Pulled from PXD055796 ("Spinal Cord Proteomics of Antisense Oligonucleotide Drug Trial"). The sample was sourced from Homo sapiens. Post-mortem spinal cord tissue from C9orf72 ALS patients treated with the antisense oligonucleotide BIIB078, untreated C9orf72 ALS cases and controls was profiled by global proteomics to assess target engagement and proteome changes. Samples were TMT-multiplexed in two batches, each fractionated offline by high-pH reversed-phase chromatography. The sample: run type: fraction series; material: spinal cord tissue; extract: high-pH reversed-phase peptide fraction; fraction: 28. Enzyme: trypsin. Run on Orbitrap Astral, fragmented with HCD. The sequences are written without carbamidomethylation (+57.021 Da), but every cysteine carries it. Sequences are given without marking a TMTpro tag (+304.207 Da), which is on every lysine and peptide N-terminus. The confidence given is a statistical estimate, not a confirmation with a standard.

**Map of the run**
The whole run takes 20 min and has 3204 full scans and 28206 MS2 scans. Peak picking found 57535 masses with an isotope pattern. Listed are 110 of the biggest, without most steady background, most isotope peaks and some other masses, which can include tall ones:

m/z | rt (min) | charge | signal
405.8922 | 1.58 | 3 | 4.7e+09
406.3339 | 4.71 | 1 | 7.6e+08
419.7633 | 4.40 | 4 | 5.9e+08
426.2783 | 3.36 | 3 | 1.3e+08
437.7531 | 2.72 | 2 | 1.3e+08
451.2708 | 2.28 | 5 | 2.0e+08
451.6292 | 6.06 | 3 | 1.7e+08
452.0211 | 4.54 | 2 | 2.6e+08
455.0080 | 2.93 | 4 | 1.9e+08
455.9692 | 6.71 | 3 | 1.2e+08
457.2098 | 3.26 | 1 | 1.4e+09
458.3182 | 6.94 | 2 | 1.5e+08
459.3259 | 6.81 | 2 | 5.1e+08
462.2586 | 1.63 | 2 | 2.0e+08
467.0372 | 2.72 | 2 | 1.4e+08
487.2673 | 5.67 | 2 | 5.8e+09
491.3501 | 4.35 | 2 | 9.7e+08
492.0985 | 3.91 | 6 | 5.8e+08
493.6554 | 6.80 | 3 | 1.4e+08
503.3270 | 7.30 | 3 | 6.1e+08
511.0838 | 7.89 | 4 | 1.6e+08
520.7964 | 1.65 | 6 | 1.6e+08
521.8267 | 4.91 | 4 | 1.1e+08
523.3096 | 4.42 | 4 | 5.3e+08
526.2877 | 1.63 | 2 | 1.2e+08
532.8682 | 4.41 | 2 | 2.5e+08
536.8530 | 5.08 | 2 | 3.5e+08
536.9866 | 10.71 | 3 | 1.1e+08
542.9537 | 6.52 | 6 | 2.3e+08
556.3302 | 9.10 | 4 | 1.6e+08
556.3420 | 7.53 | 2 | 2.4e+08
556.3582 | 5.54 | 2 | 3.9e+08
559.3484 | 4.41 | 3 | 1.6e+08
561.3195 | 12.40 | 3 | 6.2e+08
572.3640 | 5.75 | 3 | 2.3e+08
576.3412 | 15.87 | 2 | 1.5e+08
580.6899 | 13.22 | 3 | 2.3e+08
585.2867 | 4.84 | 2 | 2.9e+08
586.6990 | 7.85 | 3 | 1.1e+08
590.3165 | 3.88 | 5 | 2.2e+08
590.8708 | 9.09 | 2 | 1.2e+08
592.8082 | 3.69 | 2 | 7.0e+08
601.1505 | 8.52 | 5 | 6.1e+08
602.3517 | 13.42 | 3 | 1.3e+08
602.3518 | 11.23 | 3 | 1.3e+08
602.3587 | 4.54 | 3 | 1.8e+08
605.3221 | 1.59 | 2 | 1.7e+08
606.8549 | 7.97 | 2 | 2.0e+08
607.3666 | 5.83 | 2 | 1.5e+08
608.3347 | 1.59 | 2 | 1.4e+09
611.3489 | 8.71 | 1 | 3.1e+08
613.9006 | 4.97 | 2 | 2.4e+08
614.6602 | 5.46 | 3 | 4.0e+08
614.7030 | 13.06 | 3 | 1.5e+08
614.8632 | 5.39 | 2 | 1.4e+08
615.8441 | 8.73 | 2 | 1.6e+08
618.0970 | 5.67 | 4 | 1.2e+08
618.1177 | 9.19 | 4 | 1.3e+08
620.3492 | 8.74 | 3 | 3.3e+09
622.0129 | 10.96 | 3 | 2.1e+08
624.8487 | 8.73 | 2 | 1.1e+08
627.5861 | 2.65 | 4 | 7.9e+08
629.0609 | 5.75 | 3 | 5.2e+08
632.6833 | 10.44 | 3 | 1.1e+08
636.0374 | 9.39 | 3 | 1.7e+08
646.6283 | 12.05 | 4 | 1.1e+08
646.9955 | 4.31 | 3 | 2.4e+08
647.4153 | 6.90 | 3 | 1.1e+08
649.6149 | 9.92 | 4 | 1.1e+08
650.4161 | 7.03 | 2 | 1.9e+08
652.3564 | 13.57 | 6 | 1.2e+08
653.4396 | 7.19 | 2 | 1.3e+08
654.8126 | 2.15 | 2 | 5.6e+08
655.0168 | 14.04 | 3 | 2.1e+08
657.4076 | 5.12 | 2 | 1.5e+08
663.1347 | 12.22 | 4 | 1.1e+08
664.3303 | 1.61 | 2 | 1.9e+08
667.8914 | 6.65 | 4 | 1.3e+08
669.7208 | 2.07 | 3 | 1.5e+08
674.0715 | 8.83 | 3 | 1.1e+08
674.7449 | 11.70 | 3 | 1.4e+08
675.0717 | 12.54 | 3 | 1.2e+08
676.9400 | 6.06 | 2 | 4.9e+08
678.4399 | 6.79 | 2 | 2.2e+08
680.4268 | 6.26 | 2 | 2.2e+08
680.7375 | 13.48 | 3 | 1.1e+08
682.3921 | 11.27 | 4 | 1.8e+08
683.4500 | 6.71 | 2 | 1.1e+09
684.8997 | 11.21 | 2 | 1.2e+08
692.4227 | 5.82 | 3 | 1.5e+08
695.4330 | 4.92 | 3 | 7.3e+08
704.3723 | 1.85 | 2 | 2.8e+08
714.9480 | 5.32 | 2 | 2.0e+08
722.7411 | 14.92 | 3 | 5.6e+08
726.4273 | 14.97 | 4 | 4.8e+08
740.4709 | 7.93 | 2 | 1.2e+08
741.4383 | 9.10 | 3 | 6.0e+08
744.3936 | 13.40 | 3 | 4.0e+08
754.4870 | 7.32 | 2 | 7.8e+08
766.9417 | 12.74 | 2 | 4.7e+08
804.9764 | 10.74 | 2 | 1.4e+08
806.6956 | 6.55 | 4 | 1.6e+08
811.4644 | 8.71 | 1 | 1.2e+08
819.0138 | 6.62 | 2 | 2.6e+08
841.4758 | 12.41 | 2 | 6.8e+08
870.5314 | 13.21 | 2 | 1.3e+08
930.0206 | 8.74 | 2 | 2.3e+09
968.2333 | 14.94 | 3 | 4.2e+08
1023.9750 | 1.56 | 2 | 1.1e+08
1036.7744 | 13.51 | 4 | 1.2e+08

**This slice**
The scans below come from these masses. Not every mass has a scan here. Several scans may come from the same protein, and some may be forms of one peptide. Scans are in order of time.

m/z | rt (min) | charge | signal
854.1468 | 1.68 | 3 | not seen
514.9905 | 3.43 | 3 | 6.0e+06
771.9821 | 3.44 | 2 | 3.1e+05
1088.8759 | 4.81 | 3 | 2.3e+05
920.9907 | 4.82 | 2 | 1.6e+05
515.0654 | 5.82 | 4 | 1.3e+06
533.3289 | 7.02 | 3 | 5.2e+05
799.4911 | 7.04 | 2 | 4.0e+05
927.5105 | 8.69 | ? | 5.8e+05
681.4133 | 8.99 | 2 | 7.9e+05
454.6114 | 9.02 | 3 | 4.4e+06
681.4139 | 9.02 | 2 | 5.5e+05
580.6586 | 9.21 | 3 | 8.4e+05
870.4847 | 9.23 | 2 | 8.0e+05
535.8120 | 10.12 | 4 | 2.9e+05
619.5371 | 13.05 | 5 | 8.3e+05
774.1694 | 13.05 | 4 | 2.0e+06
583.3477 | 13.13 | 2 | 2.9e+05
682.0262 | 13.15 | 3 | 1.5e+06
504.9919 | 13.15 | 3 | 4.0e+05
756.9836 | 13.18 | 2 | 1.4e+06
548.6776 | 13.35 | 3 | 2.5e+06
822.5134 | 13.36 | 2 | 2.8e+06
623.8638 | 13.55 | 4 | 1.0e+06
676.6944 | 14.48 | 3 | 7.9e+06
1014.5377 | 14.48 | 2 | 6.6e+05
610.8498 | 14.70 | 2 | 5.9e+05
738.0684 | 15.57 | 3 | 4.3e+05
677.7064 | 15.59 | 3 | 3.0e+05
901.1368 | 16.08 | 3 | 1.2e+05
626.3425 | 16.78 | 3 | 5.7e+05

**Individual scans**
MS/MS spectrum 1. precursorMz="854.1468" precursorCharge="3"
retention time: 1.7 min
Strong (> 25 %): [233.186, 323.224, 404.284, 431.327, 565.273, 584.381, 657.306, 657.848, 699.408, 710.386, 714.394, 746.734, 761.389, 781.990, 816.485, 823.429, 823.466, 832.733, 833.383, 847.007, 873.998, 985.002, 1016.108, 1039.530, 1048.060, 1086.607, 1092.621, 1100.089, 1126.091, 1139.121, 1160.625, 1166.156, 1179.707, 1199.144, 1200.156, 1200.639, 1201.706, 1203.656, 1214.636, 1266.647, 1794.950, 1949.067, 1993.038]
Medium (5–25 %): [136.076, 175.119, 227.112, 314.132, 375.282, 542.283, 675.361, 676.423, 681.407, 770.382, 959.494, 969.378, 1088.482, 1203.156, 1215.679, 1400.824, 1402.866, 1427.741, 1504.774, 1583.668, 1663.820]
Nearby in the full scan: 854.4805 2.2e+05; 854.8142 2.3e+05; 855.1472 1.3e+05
Fragment ions: none
First choice: no confident match

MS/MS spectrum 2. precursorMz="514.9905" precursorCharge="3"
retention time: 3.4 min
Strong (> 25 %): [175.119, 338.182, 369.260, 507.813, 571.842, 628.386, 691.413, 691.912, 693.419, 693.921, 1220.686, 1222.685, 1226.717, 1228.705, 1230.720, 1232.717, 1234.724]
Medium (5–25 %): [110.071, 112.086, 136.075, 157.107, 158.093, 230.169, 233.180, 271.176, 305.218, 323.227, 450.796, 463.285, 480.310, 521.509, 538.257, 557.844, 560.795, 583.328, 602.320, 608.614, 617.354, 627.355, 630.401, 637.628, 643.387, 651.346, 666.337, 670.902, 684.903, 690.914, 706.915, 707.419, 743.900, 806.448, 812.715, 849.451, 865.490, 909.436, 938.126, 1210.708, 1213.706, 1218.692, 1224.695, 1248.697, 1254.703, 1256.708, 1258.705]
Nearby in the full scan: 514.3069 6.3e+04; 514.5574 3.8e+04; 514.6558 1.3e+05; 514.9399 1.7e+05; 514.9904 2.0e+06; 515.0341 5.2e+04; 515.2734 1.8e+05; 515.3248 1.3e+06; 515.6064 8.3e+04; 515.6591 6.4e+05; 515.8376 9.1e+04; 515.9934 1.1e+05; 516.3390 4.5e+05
Fragment ions: y(1) at 175.119, y(5) at 643.387, y(6) at 806.448, b(1)²⁺ at 369.260, b(2)²⁺ at 450.796, b(3)²⁺ at 507.813, b(4)²⁺ at 571.842, b(5)²⁺ at 628.386, y(1)-H2O at 157.107, y(1)-NH3 at 158.093, y(2)-NH3 at 271.176, immonium R-NH3 at 112.086, immonium Y at 136.075
First choice: KYNQLLR
Certainty: 99%

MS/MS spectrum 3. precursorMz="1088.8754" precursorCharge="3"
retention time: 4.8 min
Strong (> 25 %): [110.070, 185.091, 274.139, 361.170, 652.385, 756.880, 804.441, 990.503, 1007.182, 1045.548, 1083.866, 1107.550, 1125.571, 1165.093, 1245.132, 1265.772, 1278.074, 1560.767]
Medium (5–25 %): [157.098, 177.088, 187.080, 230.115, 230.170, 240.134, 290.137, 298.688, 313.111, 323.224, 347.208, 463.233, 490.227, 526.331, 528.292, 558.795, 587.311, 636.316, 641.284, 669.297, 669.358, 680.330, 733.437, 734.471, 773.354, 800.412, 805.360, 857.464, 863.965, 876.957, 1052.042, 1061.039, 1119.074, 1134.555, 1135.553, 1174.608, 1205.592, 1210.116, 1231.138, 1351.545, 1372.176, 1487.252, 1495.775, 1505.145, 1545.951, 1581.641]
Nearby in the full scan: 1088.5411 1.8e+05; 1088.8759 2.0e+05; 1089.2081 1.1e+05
Fragment ions: none
First choice: none found

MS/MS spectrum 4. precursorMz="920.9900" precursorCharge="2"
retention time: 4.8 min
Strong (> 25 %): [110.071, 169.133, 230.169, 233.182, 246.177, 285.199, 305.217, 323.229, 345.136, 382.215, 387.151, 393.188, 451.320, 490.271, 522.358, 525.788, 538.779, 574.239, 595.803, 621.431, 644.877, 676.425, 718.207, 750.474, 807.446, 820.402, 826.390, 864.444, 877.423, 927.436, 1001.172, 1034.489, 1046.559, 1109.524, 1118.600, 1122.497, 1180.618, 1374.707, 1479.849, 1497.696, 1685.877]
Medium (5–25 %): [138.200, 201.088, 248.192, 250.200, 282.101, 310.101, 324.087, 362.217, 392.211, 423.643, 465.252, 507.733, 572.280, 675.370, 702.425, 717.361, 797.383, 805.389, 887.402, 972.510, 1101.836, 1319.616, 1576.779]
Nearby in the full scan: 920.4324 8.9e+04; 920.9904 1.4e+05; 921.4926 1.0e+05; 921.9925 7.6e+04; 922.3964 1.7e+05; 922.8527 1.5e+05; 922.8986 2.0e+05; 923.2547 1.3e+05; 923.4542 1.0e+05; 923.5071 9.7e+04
Fragment ions: y(1) at 451.320, y(2) at 522.358, y(3) at 621.431, y(4) at 750.474, b(5) at 820.402, b(6) at 877.423, b(10) at 1319.616, y(8)-H2O at 1118.600, intact tag at 305.217
First choice: GDEVDGVDEVAK
Certainty: 90%

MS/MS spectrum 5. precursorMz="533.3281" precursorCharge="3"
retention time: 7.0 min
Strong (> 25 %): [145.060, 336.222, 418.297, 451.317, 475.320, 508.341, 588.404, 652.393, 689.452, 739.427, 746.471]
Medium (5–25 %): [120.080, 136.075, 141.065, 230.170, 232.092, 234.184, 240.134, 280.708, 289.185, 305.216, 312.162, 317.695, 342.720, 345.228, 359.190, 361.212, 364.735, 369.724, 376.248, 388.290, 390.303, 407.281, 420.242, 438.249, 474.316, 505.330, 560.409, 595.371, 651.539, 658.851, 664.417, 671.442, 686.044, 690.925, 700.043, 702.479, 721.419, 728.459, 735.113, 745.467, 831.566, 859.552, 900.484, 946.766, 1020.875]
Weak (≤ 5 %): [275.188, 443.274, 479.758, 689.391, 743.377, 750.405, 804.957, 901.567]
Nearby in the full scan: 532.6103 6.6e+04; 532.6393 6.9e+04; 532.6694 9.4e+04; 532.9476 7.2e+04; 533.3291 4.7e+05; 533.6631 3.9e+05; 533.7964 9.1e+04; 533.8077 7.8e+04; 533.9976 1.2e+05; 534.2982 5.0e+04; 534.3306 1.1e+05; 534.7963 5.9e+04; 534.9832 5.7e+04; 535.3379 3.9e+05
Fragment ions: y(1) at 451.317, y(2) at 508.341, y(3) at 595.371, y(4) at 652.393, y(5) at 739.427, b(1) at 418.297, b(2) at 475.320, b(3) at 588.404, b(4) at 689.452, b(5) at 746.471, b(6) at 859.552, y(3)-H2O²⁺ at 289.185, y(4)-H2O²⁺ at 317.695, y(5)-H2O at 721.419, y(5)-H2O²⁺ at 361.212, b(4)-H2O at 671.442, b(5)-H2O at 728.459, a(1) at 390.303, a(3) at 560.409, internal SG at 145.060, internal SGS at 232.092, internal TGIS at 359.190, intact tag at 305.216
First choice: IGLTGISGSGK
Certainty: 99%

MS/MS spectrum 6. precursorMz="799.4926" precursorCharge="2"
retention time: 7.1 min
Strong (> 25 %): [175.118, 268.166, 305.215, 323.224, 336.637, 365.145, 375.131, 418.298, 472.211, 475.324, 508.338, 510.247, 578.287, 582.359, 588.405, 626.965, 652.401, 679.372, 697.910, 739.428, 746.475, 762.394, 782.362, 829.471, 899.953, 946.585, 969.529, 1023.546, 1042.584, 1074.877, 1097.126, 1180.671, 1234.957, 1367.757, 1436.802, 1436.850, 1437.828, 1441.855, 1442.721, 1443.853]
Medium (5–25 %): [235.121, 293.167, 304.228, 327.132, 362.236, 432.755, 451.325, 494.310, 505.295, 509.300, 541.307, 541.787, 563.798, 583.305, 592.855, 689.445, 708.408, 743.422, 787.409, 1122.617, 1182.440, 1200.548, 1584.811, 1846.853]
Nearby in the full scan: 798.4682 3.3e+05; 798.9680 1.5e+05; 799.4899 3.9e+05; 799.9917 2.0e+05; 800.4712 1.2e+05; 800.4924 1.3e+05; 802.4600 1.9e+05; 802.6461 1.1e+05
The same neutral mass as scan 5, in a different charge state and at about the same time. Recurring here: that scan's b(2), b(3), b(4), b(5), y(1), y(2), y(4) and y(5).
Fragment ions: y(1) at 451.325, y(2) at 508.338, y(4) at 652.401, y(5) at 739.428, y(10) at 1180.671, b(1) at 418.298, b(2) at 475.324, b(3) at 588.405, b(4) at 689.445, b(5) at 746.475, b(7) at 946.585, intact tag at 305.215
First choice: IGLTGISGSGK
Certainty: 99%

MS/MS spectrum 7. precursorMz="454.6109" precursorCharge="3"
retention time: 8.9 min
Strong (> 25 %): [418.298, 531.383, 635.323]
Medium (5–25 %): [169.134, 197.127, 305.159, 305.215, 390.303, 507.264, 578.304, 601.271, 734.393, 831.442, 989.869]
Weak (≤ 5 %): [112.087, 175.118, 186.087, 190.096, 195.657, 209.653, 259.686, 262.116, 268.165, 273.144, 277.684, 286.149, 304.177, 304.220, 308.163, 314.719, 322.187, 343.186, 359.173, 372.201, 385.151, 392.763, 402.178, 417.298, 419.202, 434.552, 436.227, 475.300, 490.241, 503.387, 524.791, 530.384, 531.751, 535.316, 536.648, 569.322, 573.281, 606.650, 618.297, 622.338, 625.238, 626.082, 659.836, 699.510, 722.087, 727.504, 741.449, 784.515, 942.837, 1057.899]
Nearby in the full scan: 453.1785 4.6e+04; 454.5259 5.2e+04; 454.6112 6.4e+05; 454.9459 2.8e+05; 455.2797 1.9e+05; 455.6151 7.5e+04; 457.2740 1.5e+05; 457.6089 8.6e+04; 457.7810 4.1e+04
Fragment ions: y(1) at 175.118, y(2) at 322.187, y(3) at 436.227, y(4) at 507.264, y(5) at 578.304, y(6) at 635.323, y(7) at 734.393, y(8) at 831.442, b(1) at 418.298, b(2) at 531.383, b(4) at 727.504, b(5) at 784.515, y(2)-H2O at 304.177, y(2)-NH3 at 305.159, y(3)-NH3 at 419.202, y(4)-NH3 at 490.241, y(6)-NH3 at 618.297, a(1) at 390.303, a(2) at 503.387, a(4) at 699.510, internal PV-CO at 169.134, internal AN at 186.087, internal PV at 197.127, internal NF at 262.116, immonium R-NH3 at 112.087, intact tag at 305.215
First choice: ILPVGAANFR
Certainty: 99%

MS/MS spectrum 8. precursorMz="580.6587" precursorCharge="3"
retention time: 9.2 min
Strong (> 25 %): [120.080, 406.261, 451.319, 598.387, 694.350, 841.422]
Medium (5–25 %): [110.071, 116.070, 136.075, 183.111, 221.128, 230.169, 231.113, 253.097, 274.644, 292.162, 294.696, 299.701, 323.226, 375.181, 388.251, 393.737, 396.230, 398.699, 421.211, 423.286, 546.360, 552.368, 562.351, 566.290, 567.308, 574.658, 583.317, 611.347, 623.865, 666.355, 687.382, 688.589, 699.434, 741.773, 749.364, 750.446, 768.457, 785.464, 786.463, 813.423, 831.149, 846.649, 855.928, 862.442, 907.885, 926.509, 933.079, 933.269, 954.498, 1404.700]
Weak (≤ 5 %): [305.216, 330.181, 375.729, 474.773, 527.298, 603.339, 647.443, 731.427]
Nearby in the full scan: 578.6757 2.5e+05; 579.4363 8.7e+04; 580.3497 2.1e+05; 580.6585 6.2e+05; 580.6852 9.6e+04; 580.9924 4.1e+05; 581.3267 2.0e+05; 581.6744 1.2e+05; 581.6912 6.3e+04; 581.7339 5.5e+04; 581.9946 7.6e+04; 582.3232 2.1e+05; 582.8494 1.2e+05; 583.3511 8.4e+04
Fragment ions: y(1) at 451.319, y(2) at 598.387, y(2)²⁺ at 299.701, y(3) at 699.434, y(4) at 786.463, y(4)²⁺ at 393.737, b(1) at 406.261, b(2) at 566.290, b(3) at 694.350, b(4) at 841.422, b(5) at 954.498, y(4)-H2O at 768.457, a(3) at 666.355, a(4) at 813.423, a(5) at 926.509, precursor-H2O³⁺ at 574.658, immonium F at 120.080, intact tag at 305.216
First choice: TCQFLSTFK
Certainty: 99%

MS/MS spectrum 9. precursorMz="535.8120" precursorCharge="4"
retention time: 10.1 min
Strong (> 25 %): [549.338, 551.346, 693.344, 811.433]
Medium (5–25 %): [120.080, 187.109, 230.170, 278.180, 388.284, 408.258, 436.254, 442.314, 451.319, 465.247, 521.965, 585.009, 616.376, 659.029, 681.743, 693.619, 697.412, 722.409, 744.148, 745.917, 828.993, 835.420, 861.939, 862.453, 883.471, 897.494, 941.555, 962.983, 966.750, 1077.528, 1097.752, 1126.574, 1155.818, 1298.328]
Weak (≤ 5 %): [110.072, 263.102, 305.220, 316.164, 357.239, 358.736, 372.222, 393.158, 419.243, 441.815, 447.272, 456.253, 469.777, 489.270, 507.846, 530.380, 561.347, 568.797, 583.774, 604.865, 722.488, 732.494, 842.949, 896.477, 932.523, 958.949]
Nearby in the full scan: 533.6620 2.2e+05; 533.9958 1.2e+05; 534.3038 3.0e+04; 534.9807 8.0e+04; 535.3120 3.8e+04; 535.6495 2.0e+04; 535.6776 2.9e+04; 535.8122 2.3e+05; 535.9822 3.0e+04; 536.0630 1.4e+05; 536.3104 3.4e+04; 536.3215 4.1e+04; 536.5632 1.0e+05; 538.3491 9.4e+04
Fragment ions: y(1) at 451.319, y(2)²⁺ at 442.314, y(4)²⁺ at 551.346, b(1) at 436.254, b(2) at 549.338, b(4) at 811.433, b(7) at 1126.574, a(1) at 408.258, immonium F at 120.080
First choice: MIFDVESMKK
Certainty: 99%

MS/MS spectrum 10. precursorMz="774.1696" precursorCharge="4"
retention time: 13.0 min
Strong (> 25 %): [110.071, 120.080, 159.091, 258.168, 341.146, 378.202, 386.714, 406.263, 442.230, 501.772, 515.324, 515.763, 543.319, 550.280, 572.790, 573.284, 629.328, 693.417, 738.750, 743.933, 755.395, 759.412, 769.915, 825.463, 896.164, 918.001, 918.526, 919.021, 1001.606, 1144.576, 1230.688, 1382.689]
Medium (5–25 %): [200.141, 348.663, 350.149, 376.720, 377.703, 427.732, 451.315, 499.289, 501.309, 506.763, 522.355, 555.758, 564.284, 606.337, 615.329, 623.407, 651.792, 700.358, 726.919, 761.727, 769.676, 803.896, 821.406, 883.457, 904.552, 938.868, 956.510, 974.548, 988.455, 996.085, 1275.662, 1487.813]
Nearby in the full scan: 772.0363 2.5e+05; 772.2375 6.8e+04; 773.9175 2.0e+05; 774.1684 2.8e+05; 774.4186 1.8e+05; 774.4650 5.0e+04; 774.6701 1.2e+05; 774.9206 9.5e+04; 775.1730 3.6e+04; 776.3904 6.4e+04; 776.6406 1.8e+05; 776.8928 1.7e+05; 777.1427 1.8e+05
Fragment ions: y(1) at 451.315, y(5) at 904.552, y(6) at 1001.606, y(6)²⁺ at 501.309, y(9)²⁺ at 693.417, y(10)²⁺ at 743.933, y(11)²⁺ at 825.463, y(18)²⁺ at 1275.662, b(1) at 406.263, b(2) at 543.319, b(4) at 755.395, b(4)²⁺ at 378.202, b(5) at 883.457, b(5)²⁺ at 442.230, b(6)²⁺ at 515.763, b(7) at 1144.576, b(7)²⁺ at 572.790, b(8)²⁺ at 629.328, b(10)²⁺ at 803.896, b(6)-H2O²⁺ at 506.763, a(2) at 515.324, internal PDQ at 341.146, internal WY at 350.149, immonium H at 110.071, immonium F at 120.080, immonium W at 159.091
First choice: THPDQFNLWYTLDRPPIGWK isolated at M+1
Certainty: 99%

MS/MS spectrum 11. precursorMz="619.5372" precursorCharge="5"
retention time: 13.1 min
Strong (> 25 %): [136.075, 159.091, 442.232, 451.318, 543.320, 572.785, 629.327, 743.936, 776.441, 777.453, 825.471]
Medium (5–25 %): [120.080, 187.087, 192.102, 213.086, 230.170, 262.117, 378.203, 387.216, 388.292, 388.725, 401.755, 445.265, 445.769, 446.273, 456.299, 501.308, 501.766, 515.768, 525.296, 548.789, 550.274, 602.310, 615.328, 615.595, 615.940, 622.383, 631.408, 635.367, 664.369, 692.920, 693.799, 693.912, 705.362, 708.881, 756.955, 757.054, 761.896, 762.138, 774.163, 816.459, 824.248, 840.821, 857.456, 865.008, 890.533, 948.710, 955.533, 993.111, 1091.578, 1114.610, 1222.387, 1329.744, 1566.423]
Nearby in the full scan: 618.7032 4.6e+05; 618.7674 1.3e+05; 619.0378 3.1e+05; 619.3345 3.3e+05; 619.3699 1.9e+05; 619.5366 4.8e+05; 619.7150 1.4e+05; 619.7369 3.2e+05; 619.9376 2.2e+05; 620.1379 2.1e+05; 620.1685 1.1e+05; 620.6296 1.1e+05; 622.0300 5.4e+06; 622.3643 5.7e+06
Fragment ions: y(1) at 451.318, y(6)²⁺ at 501.308, y(10)²⁺ at 743.936, y(11)²⁺ at 825.471, b(2) at 543.320, b(4)²⁺ at 378.203, b(5)²⁺ at 442.232, b(6)²⁺ at 515.768, b(7)²⁺ at 572.785, b(8)²⁺ at 629.327, y(11)-H2O²⁺ at 816.459, internal PD at 213.086, internal FN at 262.117, immonium F at 120.080, immonium Y at 136.075, immonium W at 159.091
First choice: THPDQFNLWYTLDRPPIGWK isolated at M+1
Certainty: 99%

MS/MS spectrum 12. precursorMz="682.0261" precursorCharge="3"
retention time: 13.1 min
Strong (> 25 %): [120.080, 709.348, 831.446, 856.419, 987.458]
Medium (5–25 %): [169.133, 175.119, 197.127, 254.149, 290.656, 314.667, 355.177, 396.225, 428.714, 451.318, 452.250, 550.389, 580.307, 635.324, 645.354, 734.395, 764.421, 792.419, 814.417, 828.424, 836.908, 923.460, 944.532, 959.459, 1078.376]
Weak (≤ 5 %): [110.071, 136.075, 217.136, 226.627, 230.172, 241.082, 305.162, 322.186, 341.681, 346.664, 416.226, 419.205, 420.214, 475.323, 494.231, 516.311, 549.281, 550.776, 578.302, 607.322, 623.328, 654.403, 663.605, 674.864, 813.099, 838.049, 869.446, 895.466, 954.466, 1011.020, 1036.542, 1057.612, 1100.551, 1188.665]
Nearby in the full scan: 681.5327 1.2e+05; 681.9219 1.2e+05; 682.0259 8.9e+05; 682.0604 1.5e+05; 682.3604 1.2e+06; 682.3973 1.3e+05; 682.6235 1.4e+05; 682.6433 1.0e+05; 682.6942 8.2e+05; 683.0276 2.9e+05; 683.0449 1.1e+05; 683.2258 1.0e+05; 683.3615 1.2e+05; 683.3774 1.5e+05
Against scan 7, this peptide measures about 682.25 Da heavier. Shared peaks include scan 7's y(1), y(2), y(5), y(6), y(7) and y(8). Moved by the same mass: that scan's b(1) to 1100.551 (b(6) here).
Fragment ions: y(1) at 175.119, y(2) at 322.186, y(5) at 578.302, y(6) at 635.324, y(7) at 734.395, y(8) at 831.446, y(8)²⁺ at 416.226, y(9) at 944.532, y(10) at 1057.612, y(11) at 1188.665, b(1) at 452.250, b(2) at 580.307, b(3) at 709.348, b(4) at 856.419, b(5) at 987.458, b(6) at 1100.551, y(2)-NH3 at 305.162, y(3)-NH3 at 419.205, y(8)-NH3 at 814.417, b(2)-CH4SO at 516.311, b(3)-CH4SO at 645.354, b(4)-CH4SO at 792.419, b(5)-CH4SO at 923.460, b(6)-CH4SO at 1036.542, a(4) at 828.424, a(5) at 959.459, internal PV-CO at 169.133, internal PV at 197.127, internal PVG at 254.149, internal PVGAA at 396.225, immonium F at 120.080
First choice: M(ox)QEFMILPVGAANFR
Certainty: 99%

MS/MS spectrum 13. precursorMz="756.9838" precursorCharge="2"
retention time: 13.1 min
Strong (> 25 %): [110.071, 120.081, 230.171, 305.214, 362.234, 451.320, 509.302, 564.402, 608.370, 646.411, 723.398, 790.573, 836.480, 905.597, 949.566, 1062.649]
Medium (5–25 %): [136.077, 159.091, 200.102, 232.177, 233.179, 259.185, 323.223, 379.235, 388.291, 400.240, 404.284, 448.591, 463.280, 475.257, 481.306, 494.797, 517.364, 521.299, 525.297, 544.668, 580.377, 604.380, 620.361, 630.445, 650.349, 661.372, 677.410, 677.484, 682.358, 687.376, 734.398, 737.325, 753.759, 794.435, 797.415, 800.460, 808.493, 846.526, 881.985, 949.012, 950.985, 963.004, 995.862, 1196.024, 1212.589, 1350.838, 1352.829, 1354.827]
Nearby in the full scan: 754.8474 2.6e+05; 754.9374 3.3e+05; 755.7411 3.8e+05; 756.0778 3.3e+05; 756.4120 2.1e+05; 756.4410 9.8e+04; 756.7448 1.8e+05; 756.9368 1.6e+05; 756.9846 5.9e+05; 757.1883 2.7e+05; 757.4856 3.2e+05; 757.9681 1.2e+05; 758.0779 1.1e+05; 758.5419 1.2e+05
Fragment ions: y(1) at 451.320, y(2) at 564.402, y(3) at 677.484, y(4) at 790.573, y(5) at 905.597, b(1) at 362.234, b(2) at 509.302, b(3) at 608.370, b(4) at 723.398, b(5) at 836.480, b(6) at 949.566, b(7) at 1062.649, a(2) at 481.306, a(3) at 580.377, internal FVDL at 475.257, immonium F at 120.081, intact tag at 305.214
First choice: GFVDLIIK
Certainty: 99%

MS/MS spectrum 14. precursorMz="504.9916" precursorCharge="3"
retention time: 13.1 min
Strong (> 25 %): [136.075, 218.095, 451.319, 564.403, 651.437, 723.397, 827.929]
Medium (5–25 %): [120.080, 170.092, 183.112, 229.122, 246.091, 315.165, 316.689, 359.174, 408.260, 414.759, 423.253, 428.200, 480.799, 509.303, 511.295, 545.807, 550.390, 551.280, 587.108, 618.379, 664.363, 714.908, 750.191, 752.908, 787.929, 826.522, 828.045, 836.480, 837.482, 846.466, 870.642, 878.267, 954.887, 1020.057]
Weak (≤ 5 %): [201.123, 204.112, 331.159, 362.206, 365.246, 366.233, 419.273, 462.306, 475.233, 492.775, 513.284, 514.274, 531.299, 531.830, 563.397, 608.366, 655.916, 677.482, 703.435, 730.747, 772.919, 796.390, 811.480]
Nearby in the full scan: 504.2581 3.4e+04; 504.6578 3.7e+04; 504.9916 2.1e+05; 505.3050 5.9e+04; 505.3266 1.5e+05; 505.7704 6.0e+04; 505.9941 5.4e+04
The same neutral mass as scan 13, at another charge and at about the same time. The peaks in common include scan 13's b(2), b(3), b(4), b(5), y(1), y(2) and y(3).
Fragment ions: y(1) at 451.319, y(2) at 564.403, y(3) at 677.482, b(2) at 509.303, b(3) at 608.366, b(4) at 723.397, b(5) at 836.480, immonium F at 120.080
First choice: GFVDLIIK
Certainty: 99%

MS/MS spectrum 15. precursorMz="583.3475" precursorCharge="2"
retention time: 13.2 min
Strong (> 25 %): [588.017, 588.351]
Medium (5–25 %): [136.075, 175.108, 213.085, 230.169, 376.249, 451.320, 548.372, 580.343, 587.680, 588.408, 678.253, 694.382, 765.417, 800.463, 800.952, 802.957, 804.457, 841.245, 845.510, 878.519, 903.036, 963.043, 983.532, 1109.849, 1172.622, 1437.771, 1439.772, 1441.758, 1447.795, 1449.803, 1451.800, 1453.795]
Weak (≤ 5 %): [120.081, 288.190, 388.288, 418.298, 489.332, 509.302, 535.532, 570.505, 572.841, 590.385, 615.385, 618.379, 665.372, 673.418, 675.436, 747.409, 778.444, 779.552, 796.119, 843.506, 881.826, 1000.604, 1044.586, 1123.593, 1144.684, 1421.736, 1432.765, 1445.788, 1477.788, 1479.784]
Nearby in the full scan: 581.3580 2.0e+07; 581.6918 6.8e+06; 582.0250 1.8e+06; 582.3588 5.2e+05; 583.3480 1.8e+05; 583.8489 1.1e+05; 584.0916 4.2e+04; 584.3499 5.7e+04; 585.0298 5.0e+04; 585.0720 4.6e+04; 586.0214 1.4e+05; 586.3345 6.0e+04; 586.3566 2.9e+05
Fragment ions: y(2) at 175.108, y(3) at 288.190, b(2) at 509.302, b(3) at 580.343, b(4) at 694.382, b(5) at 765.417, b(6) at 878.519, b(5)-H2O at 747.409, immonium F at 120.081
First choice: FGANAILGV
Certainty: 80%

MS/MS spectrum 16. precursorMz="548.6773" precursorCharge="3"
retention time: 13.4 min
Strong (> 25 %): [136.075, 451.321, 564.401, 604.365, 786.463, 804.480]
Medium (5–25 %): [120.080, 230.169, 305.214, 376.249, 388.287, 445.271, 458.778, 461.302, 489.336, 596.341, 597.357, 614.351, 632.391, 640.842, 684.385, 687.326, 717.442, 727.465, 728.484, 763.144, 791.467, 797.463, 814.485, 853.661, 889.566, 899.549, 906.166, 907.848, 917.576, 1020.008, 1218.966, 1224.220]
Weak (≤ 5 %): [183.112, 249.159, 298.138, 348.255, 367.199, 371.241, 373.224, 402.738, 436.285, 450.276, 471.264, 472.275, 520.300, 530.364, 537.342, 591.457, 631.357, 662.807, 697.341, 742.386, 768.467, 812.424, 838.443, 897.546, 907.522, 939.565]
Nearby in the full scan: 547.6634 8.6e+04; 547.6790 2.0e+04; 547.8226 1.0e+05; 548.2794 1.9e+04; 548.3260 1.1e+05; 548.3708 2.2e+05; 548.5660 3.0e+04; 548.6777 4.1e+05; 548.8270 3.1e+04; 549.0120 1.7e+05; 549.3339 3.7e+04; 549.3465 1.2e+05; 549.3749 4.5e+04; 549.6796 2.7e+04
Fragment ions: y(1) at 451.321, y(2) at 564.401, y(3) at 727.465, b(1) at 376.249, b(2) at 489.336, b(3) at 604.365, b(4) at 717.442, b(5) at 804.480, b(6) at 917.576, b(5)-H2O at 786.463, b(6)-H2O at 899.549, a(1) at 348.255, a(6) at 889.566, immonium Y at 136.075, intact tag at 305.214
First choice: ALDLSLYLK
Certainty: 99%

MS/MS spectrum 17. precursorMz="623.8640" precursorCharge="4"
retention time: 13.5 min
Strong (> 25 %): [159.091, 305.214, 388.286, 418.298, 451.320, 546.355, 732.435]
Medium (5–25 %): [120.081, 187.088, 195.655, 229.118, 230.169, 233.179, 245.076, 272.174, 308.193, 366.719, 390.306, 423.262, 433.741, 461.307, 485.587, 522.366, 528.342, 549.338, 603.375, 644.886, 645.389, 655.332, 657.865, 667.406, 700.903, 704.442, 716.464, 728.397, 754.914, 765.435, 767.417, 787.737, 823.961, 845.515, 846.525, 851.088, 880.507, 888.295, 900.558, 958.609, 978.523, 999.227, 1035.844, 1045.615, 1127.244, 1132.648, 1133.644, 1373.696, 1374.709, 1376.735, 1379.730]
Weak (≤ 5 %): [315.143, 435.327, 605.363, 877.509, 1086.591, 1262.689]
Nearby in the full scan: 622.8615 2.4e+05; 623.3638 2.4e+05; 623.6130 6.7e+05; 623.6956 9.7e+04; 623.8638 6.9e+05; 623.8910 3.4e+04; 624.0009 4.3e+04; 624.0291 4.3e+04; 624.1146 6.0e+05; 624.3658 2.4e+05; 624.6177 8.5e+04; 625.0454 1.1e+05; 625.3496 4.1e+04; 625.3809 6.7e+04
Fragment ions: y(1) at 451.320, y(4)²⁺ at 528.342, y(6)²⁺ at 645.389, y(8)²⁺ at 767.417, y(9)²⁺ at 823.961, y(10)²⁺ at 880.507, b(1) at 418.298, b(2) at 546.355, b(3) at 732.435, b(4) at 845.515, b(5) at 958.609, y(3)-H2O at 605.363, y(7)-H2O²⁺ at 700.903, a(1) at 390.306, a(3) at 704.442, internal LD at 229.118, internal DE at 245.076, internal QW at 315.143, internal SFK at 667.406, immonium F at 120.081, immonium W at 159.091, intact tag at 305.214, b(4) M+1 at 846.525
First choice: LQWLLDESFKGDK isolated at M+1
Certainty: 99%

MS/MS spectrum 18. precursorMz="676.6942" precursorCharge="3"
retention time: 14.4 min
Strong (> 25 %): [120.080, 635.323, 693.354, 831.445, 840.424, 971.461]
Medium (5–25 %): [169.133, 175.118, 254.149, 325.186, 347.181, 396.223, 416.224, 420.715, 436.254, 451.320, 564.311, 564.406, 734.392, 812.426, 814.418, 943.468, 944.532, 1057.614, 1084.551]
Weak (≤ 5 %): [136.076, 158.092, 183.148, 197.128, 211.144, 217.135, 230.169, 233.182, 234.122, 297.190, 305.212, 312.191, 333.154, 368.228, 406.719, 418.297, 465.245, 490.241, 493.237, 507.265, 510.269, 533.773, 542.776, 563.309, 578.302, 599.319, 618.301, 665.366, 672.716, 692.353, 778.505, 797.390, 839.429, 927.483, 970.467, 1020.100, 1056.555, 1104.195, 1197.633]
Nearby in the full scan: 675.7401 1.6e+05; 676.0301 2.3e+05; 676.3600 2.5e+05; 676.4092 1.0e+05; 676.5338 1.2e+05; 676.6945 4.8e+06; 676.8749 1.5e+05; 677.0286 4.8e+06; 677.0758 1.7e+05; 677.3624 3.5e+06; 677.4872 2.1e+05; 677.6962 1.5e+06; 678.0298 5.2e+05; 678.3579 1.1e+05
Compared with scan 12, this peptide measures about 16.00 Da lighter. The peaks in common include that scan's y(1), y(5), y(6), y(7), y(8), y(8)²⁺, y(9) and y(10). Shifted by that mass: that scan's b(1) to 436.254, b(2) to 564.311, b(3) to 693.354, b(4) to 840.424, b(5) to 971.461.
Fragment ions: y(1) at 175.118, y(4) at 507.265, y(5) at 578.302, y(6) at 635.323, y(7) at 734.392, y(8) at 831.445, y(8)²⁺ at 416.224, y(9) at 944.532, y(10) at 1057.614, b(1) at 436.254, b(2) at 564.311, b(3) at 693.354, b(4) at 840.424, b(5) at 971.461, b(6) at 1084.551, b(7) at 1197.633, y(1)-NH3 at 158.092, y(4)-NH3 at 490.241, y(6)-NH3 at 618.301, y(8)-NH3 at 814.418, a(3) at 665.366, a(4) at 812.426, a(5) at 943.468, a(6) at 1056.555, internal PV-CO at 169.133, internal LP-CO at 183.148, internal PV at 197.128, internal LP at 211.144, internal PVG at 254.149, internal PVGA at 325.186, internal ANF at 333.154, internal PVGAA at 396.223, internal PVGAAN at 510.269, immonium F at 120.080, intact tag at 305.212
First choice: MQEFMILPVGAANFR
Certainty: 99%

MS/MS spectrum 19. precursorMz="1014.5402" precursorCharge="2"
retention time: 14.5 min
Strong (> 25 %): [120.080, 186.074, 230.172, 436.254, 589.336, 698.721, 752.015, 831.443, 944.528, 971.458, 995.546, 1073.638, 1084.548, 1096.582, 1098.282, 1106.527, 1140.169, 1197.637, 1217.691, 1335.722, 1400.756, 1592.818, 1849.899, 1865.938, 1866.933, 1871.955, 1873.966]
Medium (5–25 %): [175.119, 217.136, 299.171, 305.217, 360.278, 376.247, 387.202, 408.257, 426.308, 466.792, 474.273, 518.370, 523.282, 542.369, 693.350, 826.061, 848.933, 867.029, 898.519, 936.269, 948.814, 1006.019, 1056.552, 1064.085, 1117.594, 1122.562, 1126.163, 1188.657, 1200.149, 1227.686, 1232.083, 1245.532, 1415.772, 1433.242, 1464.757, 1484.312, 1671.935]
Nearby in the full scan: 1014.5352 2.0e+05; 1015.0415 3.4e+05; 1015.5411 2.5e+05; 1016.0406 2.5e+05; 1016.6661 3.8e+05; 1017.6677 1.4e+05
Same neutral mass as scan 18, at another charge and at about the same time. Shared peaks include scan 18's b(1), b(3), b(5), b(6), b(7), y(1), y(8) and y(9).
Fragment ions: y(1) at 175.119, y(8) at 831.443, y(9) at 944.528, y(11) at 1188.657, y(12) at 1335.722, y(13) at 1464.757, y(14) at 1592.818, b(1) at 436.254, b(3) at 693.350, b(5) at 971.458, b(6) at 1084.548, b(7) at 1197.637, a(1) at 408.257, a(6) at 1056.552, precursor-NH3²⁺ at 1006.019, internal VGAA at 299.171, immonium F at 120.080
First choice: MQEFMILPVGAANFR
Certainty: 99%

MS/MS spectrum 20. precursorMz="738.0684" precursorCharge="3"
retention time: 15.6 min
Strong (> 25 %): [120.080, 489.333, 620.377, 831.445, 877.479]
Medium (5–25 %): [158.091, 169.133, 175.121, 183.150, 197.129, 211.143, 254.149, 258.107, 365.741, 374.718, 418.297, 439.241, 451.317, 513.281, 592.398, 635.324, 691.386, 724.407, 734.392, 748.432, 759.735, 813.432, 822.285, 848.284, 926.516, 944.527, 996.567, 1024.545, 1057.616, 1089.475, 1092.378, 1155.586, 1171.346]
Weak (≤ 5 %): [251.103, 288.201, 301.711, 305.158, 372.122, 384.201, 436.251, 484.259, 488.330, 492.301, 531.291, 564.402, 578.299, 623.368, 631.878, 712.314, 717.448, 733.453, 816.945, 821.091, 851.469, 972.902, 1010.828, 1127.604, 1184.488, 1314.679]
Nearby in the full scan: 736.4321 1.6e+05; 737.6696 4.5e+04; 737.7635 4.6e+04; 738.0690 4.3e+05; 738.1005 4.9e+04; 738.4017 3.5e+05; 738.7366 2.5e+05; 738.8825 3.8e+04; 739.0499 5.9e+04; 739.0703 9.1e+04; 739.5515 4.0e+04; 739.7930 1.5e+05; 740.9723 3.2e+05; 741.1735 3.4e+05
Compared with scan 19, the neutral mass is about 184.12 Da heavier. Shared peaks include scan 19's y(1), y(8) and y(9). Shifted by that mass: scan 19's b(1) to 620.377 (b(3) here), b(3) to 877.479 (b(5) here), b(5) to 1155.586 (b(7) here).
Fragment ions: y(1) at 175.121, y(5) at 578.299, y(6) at 635.324, y(7) at 734.392, y(8) at 831.445, y(9) at 944.527, y(10) at 1057.616, b(1) at 418.297, b(2) at 489.333, b(3) at 620.377, b(4) at 748.432, b(5) at 877.479, b(6) at 1024.545, b(7) at 1155.586, y(1)-NH3 at 158.091, y(2)-NH3 at 305.158, internal PV-CO at 169.133, internal LP-CO at 183.150, internal PV at 197.129, internal LP at 211.143, internal PVG at 254.149, internal QE at 258.107, immonium F at 120.080
First choice: LAMQEFMILPVGAANFR
Certainty: 99%

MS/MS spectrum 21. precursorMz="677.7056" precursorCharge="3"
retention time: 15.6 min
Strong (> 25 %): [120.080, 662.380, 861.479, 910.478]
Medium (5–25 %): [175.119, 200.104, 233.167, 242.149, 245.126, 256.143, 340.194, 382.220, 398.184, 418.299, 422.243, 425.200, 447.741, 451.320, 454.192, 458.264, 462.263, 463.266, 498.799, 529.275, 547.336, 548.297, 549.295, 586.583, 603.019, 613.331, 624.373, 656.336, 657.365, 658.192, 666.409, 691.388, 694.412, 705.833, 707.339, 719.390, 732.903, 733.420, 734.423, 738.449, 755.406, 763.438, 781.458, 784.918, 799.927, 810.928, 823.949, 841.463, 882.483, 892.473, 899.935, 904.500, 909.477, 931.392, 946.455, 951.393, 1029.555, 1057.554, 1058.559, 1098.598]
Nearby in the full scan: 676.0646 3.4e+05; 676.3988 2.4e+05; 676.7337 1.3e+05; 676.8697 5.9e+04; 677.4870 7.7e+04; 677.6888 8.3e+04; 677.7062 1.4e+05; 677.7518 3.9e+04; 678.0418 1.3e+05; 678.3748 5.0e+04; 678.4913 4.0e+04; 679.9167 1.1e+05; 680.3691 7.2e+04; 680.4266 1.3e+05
Fragment ions: y(1) at 175.119, y(4) at 462.263, y(5) at 549.295, y(6) at 662.380, y(7) at 733.420, y(8) at 861.479, b(1) at 418.299, b(2) at 547.336, b(3) at 694.412, b(5) at 910.478, b(6) at 1057.554, y(2)-NH3 at 245.126, y(8)-H2O²⁺ at 422.243, b(4)-H2O at 763.438, b(5)-H2O at 892.473, a(3) at 666.409, a(5) at 882.483, a(6) at 1029.555, internal QA at 200.104, internal IQ at 242.149, immonium F at 120.080, b(6) M+1 at 1058.559
First choice: IEFSEFIQALSVTSR
Certainty: 99%

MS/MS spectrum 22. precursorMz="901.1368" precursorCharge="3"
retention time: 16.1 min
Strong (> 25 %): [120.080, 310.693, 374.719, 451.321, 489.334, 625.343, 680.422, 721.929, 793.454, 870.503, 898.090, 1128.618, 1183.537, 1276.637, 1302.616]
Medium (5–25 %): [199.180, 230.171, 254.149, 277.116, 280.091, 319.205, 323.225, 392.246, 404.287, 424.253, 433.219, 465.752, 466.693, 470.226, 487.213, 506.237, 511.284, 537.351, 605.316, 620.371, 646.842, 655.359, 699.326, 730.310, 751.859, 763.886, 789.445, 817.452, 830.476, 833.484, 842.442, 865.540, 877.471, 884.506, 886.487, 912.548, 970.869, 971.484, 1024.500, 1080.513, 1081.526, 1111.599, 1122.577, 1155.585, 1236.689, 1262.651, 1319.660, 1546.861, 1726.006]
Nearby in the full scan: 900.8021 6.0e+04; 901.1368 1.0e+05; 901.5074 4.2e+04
Fragment ions: y(4) at 506.237, y(12) at 1319.660, b(2) at 489.334, b(3) at 620.371, b(5) at 877.471, b(7) at 1155.585, y(12)-NH3 at 1302.616, internal PVG at 254.149, internal FRE at 433.219, immonium F at 120.080
First choice: LAMQEFMILPVGAAN(deam)FREAMR isolated at M+1
Certainty: 55%

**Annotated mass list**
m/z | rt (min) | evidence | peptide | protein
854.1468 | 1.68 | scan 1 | no label | -
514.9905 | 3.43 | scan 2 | KYNQLLR | ENO1
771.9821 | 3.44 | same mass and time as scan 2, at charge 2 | KYNQLLR | ENO1
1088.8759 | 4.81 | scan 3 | no label | -
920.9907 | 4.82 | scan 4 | GDEVDGVDEVAK | PARP1
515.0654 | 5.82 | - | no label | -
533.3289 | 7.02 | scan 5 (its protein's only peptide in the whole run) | IGLTGISGSGK | COASY (rests on one peptide)
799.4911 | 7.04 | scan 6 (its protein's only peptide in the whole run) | IGLTGISGSGK | COASY (rests on one peptide)
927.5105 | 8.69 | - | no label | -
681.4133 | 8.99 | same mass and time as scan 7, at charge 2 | ILPVGAANFR | ENO1
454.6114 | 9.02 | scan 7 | ILPVGAANFR | ENO1
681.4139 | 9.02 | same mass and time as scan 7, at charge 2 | ILPVGAANFR | ENO1
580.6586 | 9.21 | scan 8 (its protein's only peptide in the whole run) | TCQFLSTFK | SERPINB9 (rests on one peptide)
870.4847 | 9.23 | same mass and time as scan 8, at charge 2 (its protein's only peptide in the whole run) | TCQFLSTFK | SERPINB9 (rests on one peptide)
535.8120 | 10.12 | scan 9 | MIFDVESMKK | PARP1
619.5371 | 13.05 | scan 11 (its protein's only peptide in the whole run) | THPDQFNLWYTLDRPPIGWK isolated at M+1 | CYB5R2 (rests on one peptide)
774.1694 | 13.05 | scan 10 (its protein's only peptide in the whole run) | THPDQFNLWYTLDRPPIGWK isolated at M+1 | CYB5R2 (rests on one peptide)
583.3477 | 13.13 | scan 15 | FGANAILGV (uncertain) | ENO1 (or a close relative), if the peptide is right
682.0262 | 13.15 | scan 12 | M(ox)QEFMILPVGAANFR | ENO1
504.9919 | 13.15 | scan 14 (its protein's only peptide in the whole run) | GFVDLIIK | CYB5R2 (rests on one peptide)
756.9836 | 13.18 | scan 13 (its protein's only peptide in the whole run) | GFVDLIIK | CYB5R2 (rests on one peptide)
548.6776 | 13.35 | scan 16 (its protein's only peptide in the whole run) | ALDLSLYLK | ERAP1 (rests on one peptide)
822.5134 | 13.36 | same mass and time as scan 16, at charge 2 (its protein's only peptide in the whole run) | ALDLSLYLK | ERAP1 (rests on one peptide)
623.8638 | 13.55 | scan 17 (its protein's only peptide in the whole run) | LQWLLDESFKGDK isolated at M+1 | ERAP1 (rests on one peptide)
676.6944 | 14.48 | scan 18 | MQEFMILPVGAANFR | ENO1
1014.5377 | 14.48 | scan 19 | MQEFMILPVGAANFR | ENO1
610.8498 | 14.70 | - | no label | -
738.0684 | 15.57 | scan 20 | LAMQEFMILPVGAANFR | ENO1
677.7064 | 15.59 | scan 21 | IEFSEFIQALSVTSR | NCS1
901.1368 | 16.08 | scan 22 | LAMQEFMILPVGAAN(deam)FREAMR isolated at M+1 (uncertain) | ENO1, if the peptide is right
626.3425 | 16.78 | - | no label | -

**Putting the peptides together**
- Scans 2, 7, 12, 18, 19 and 20: 4 peptides of Alpha-enolase (ENO1, P06733). These scans cover residues 163-179 and 406-412 of its 434 residues. Scans 15 and 22 may belong here too.
- Scans 4 and 9: 2 peptides of Poly [ADP-ribose] polymerase 1 (PARP1, P09874). These scans cover residues 210-221 and 675-684 of its 1014 residues.
- Scans 10, 11, 13 and 14: 2 peptides of NADH-cytochrome b5 reductase 2 (CYB5R2, Q6BCY4). These scans cover residues 79-86 and 203-222 of its 276 residues.
- Scans 16 and 17: 2 peptides of Endoplasmic reticulum aminopeptidase 1 (ERAP1, Q9NZ08). These scans cover residues 657-665 and 814-826 of its 941 residues.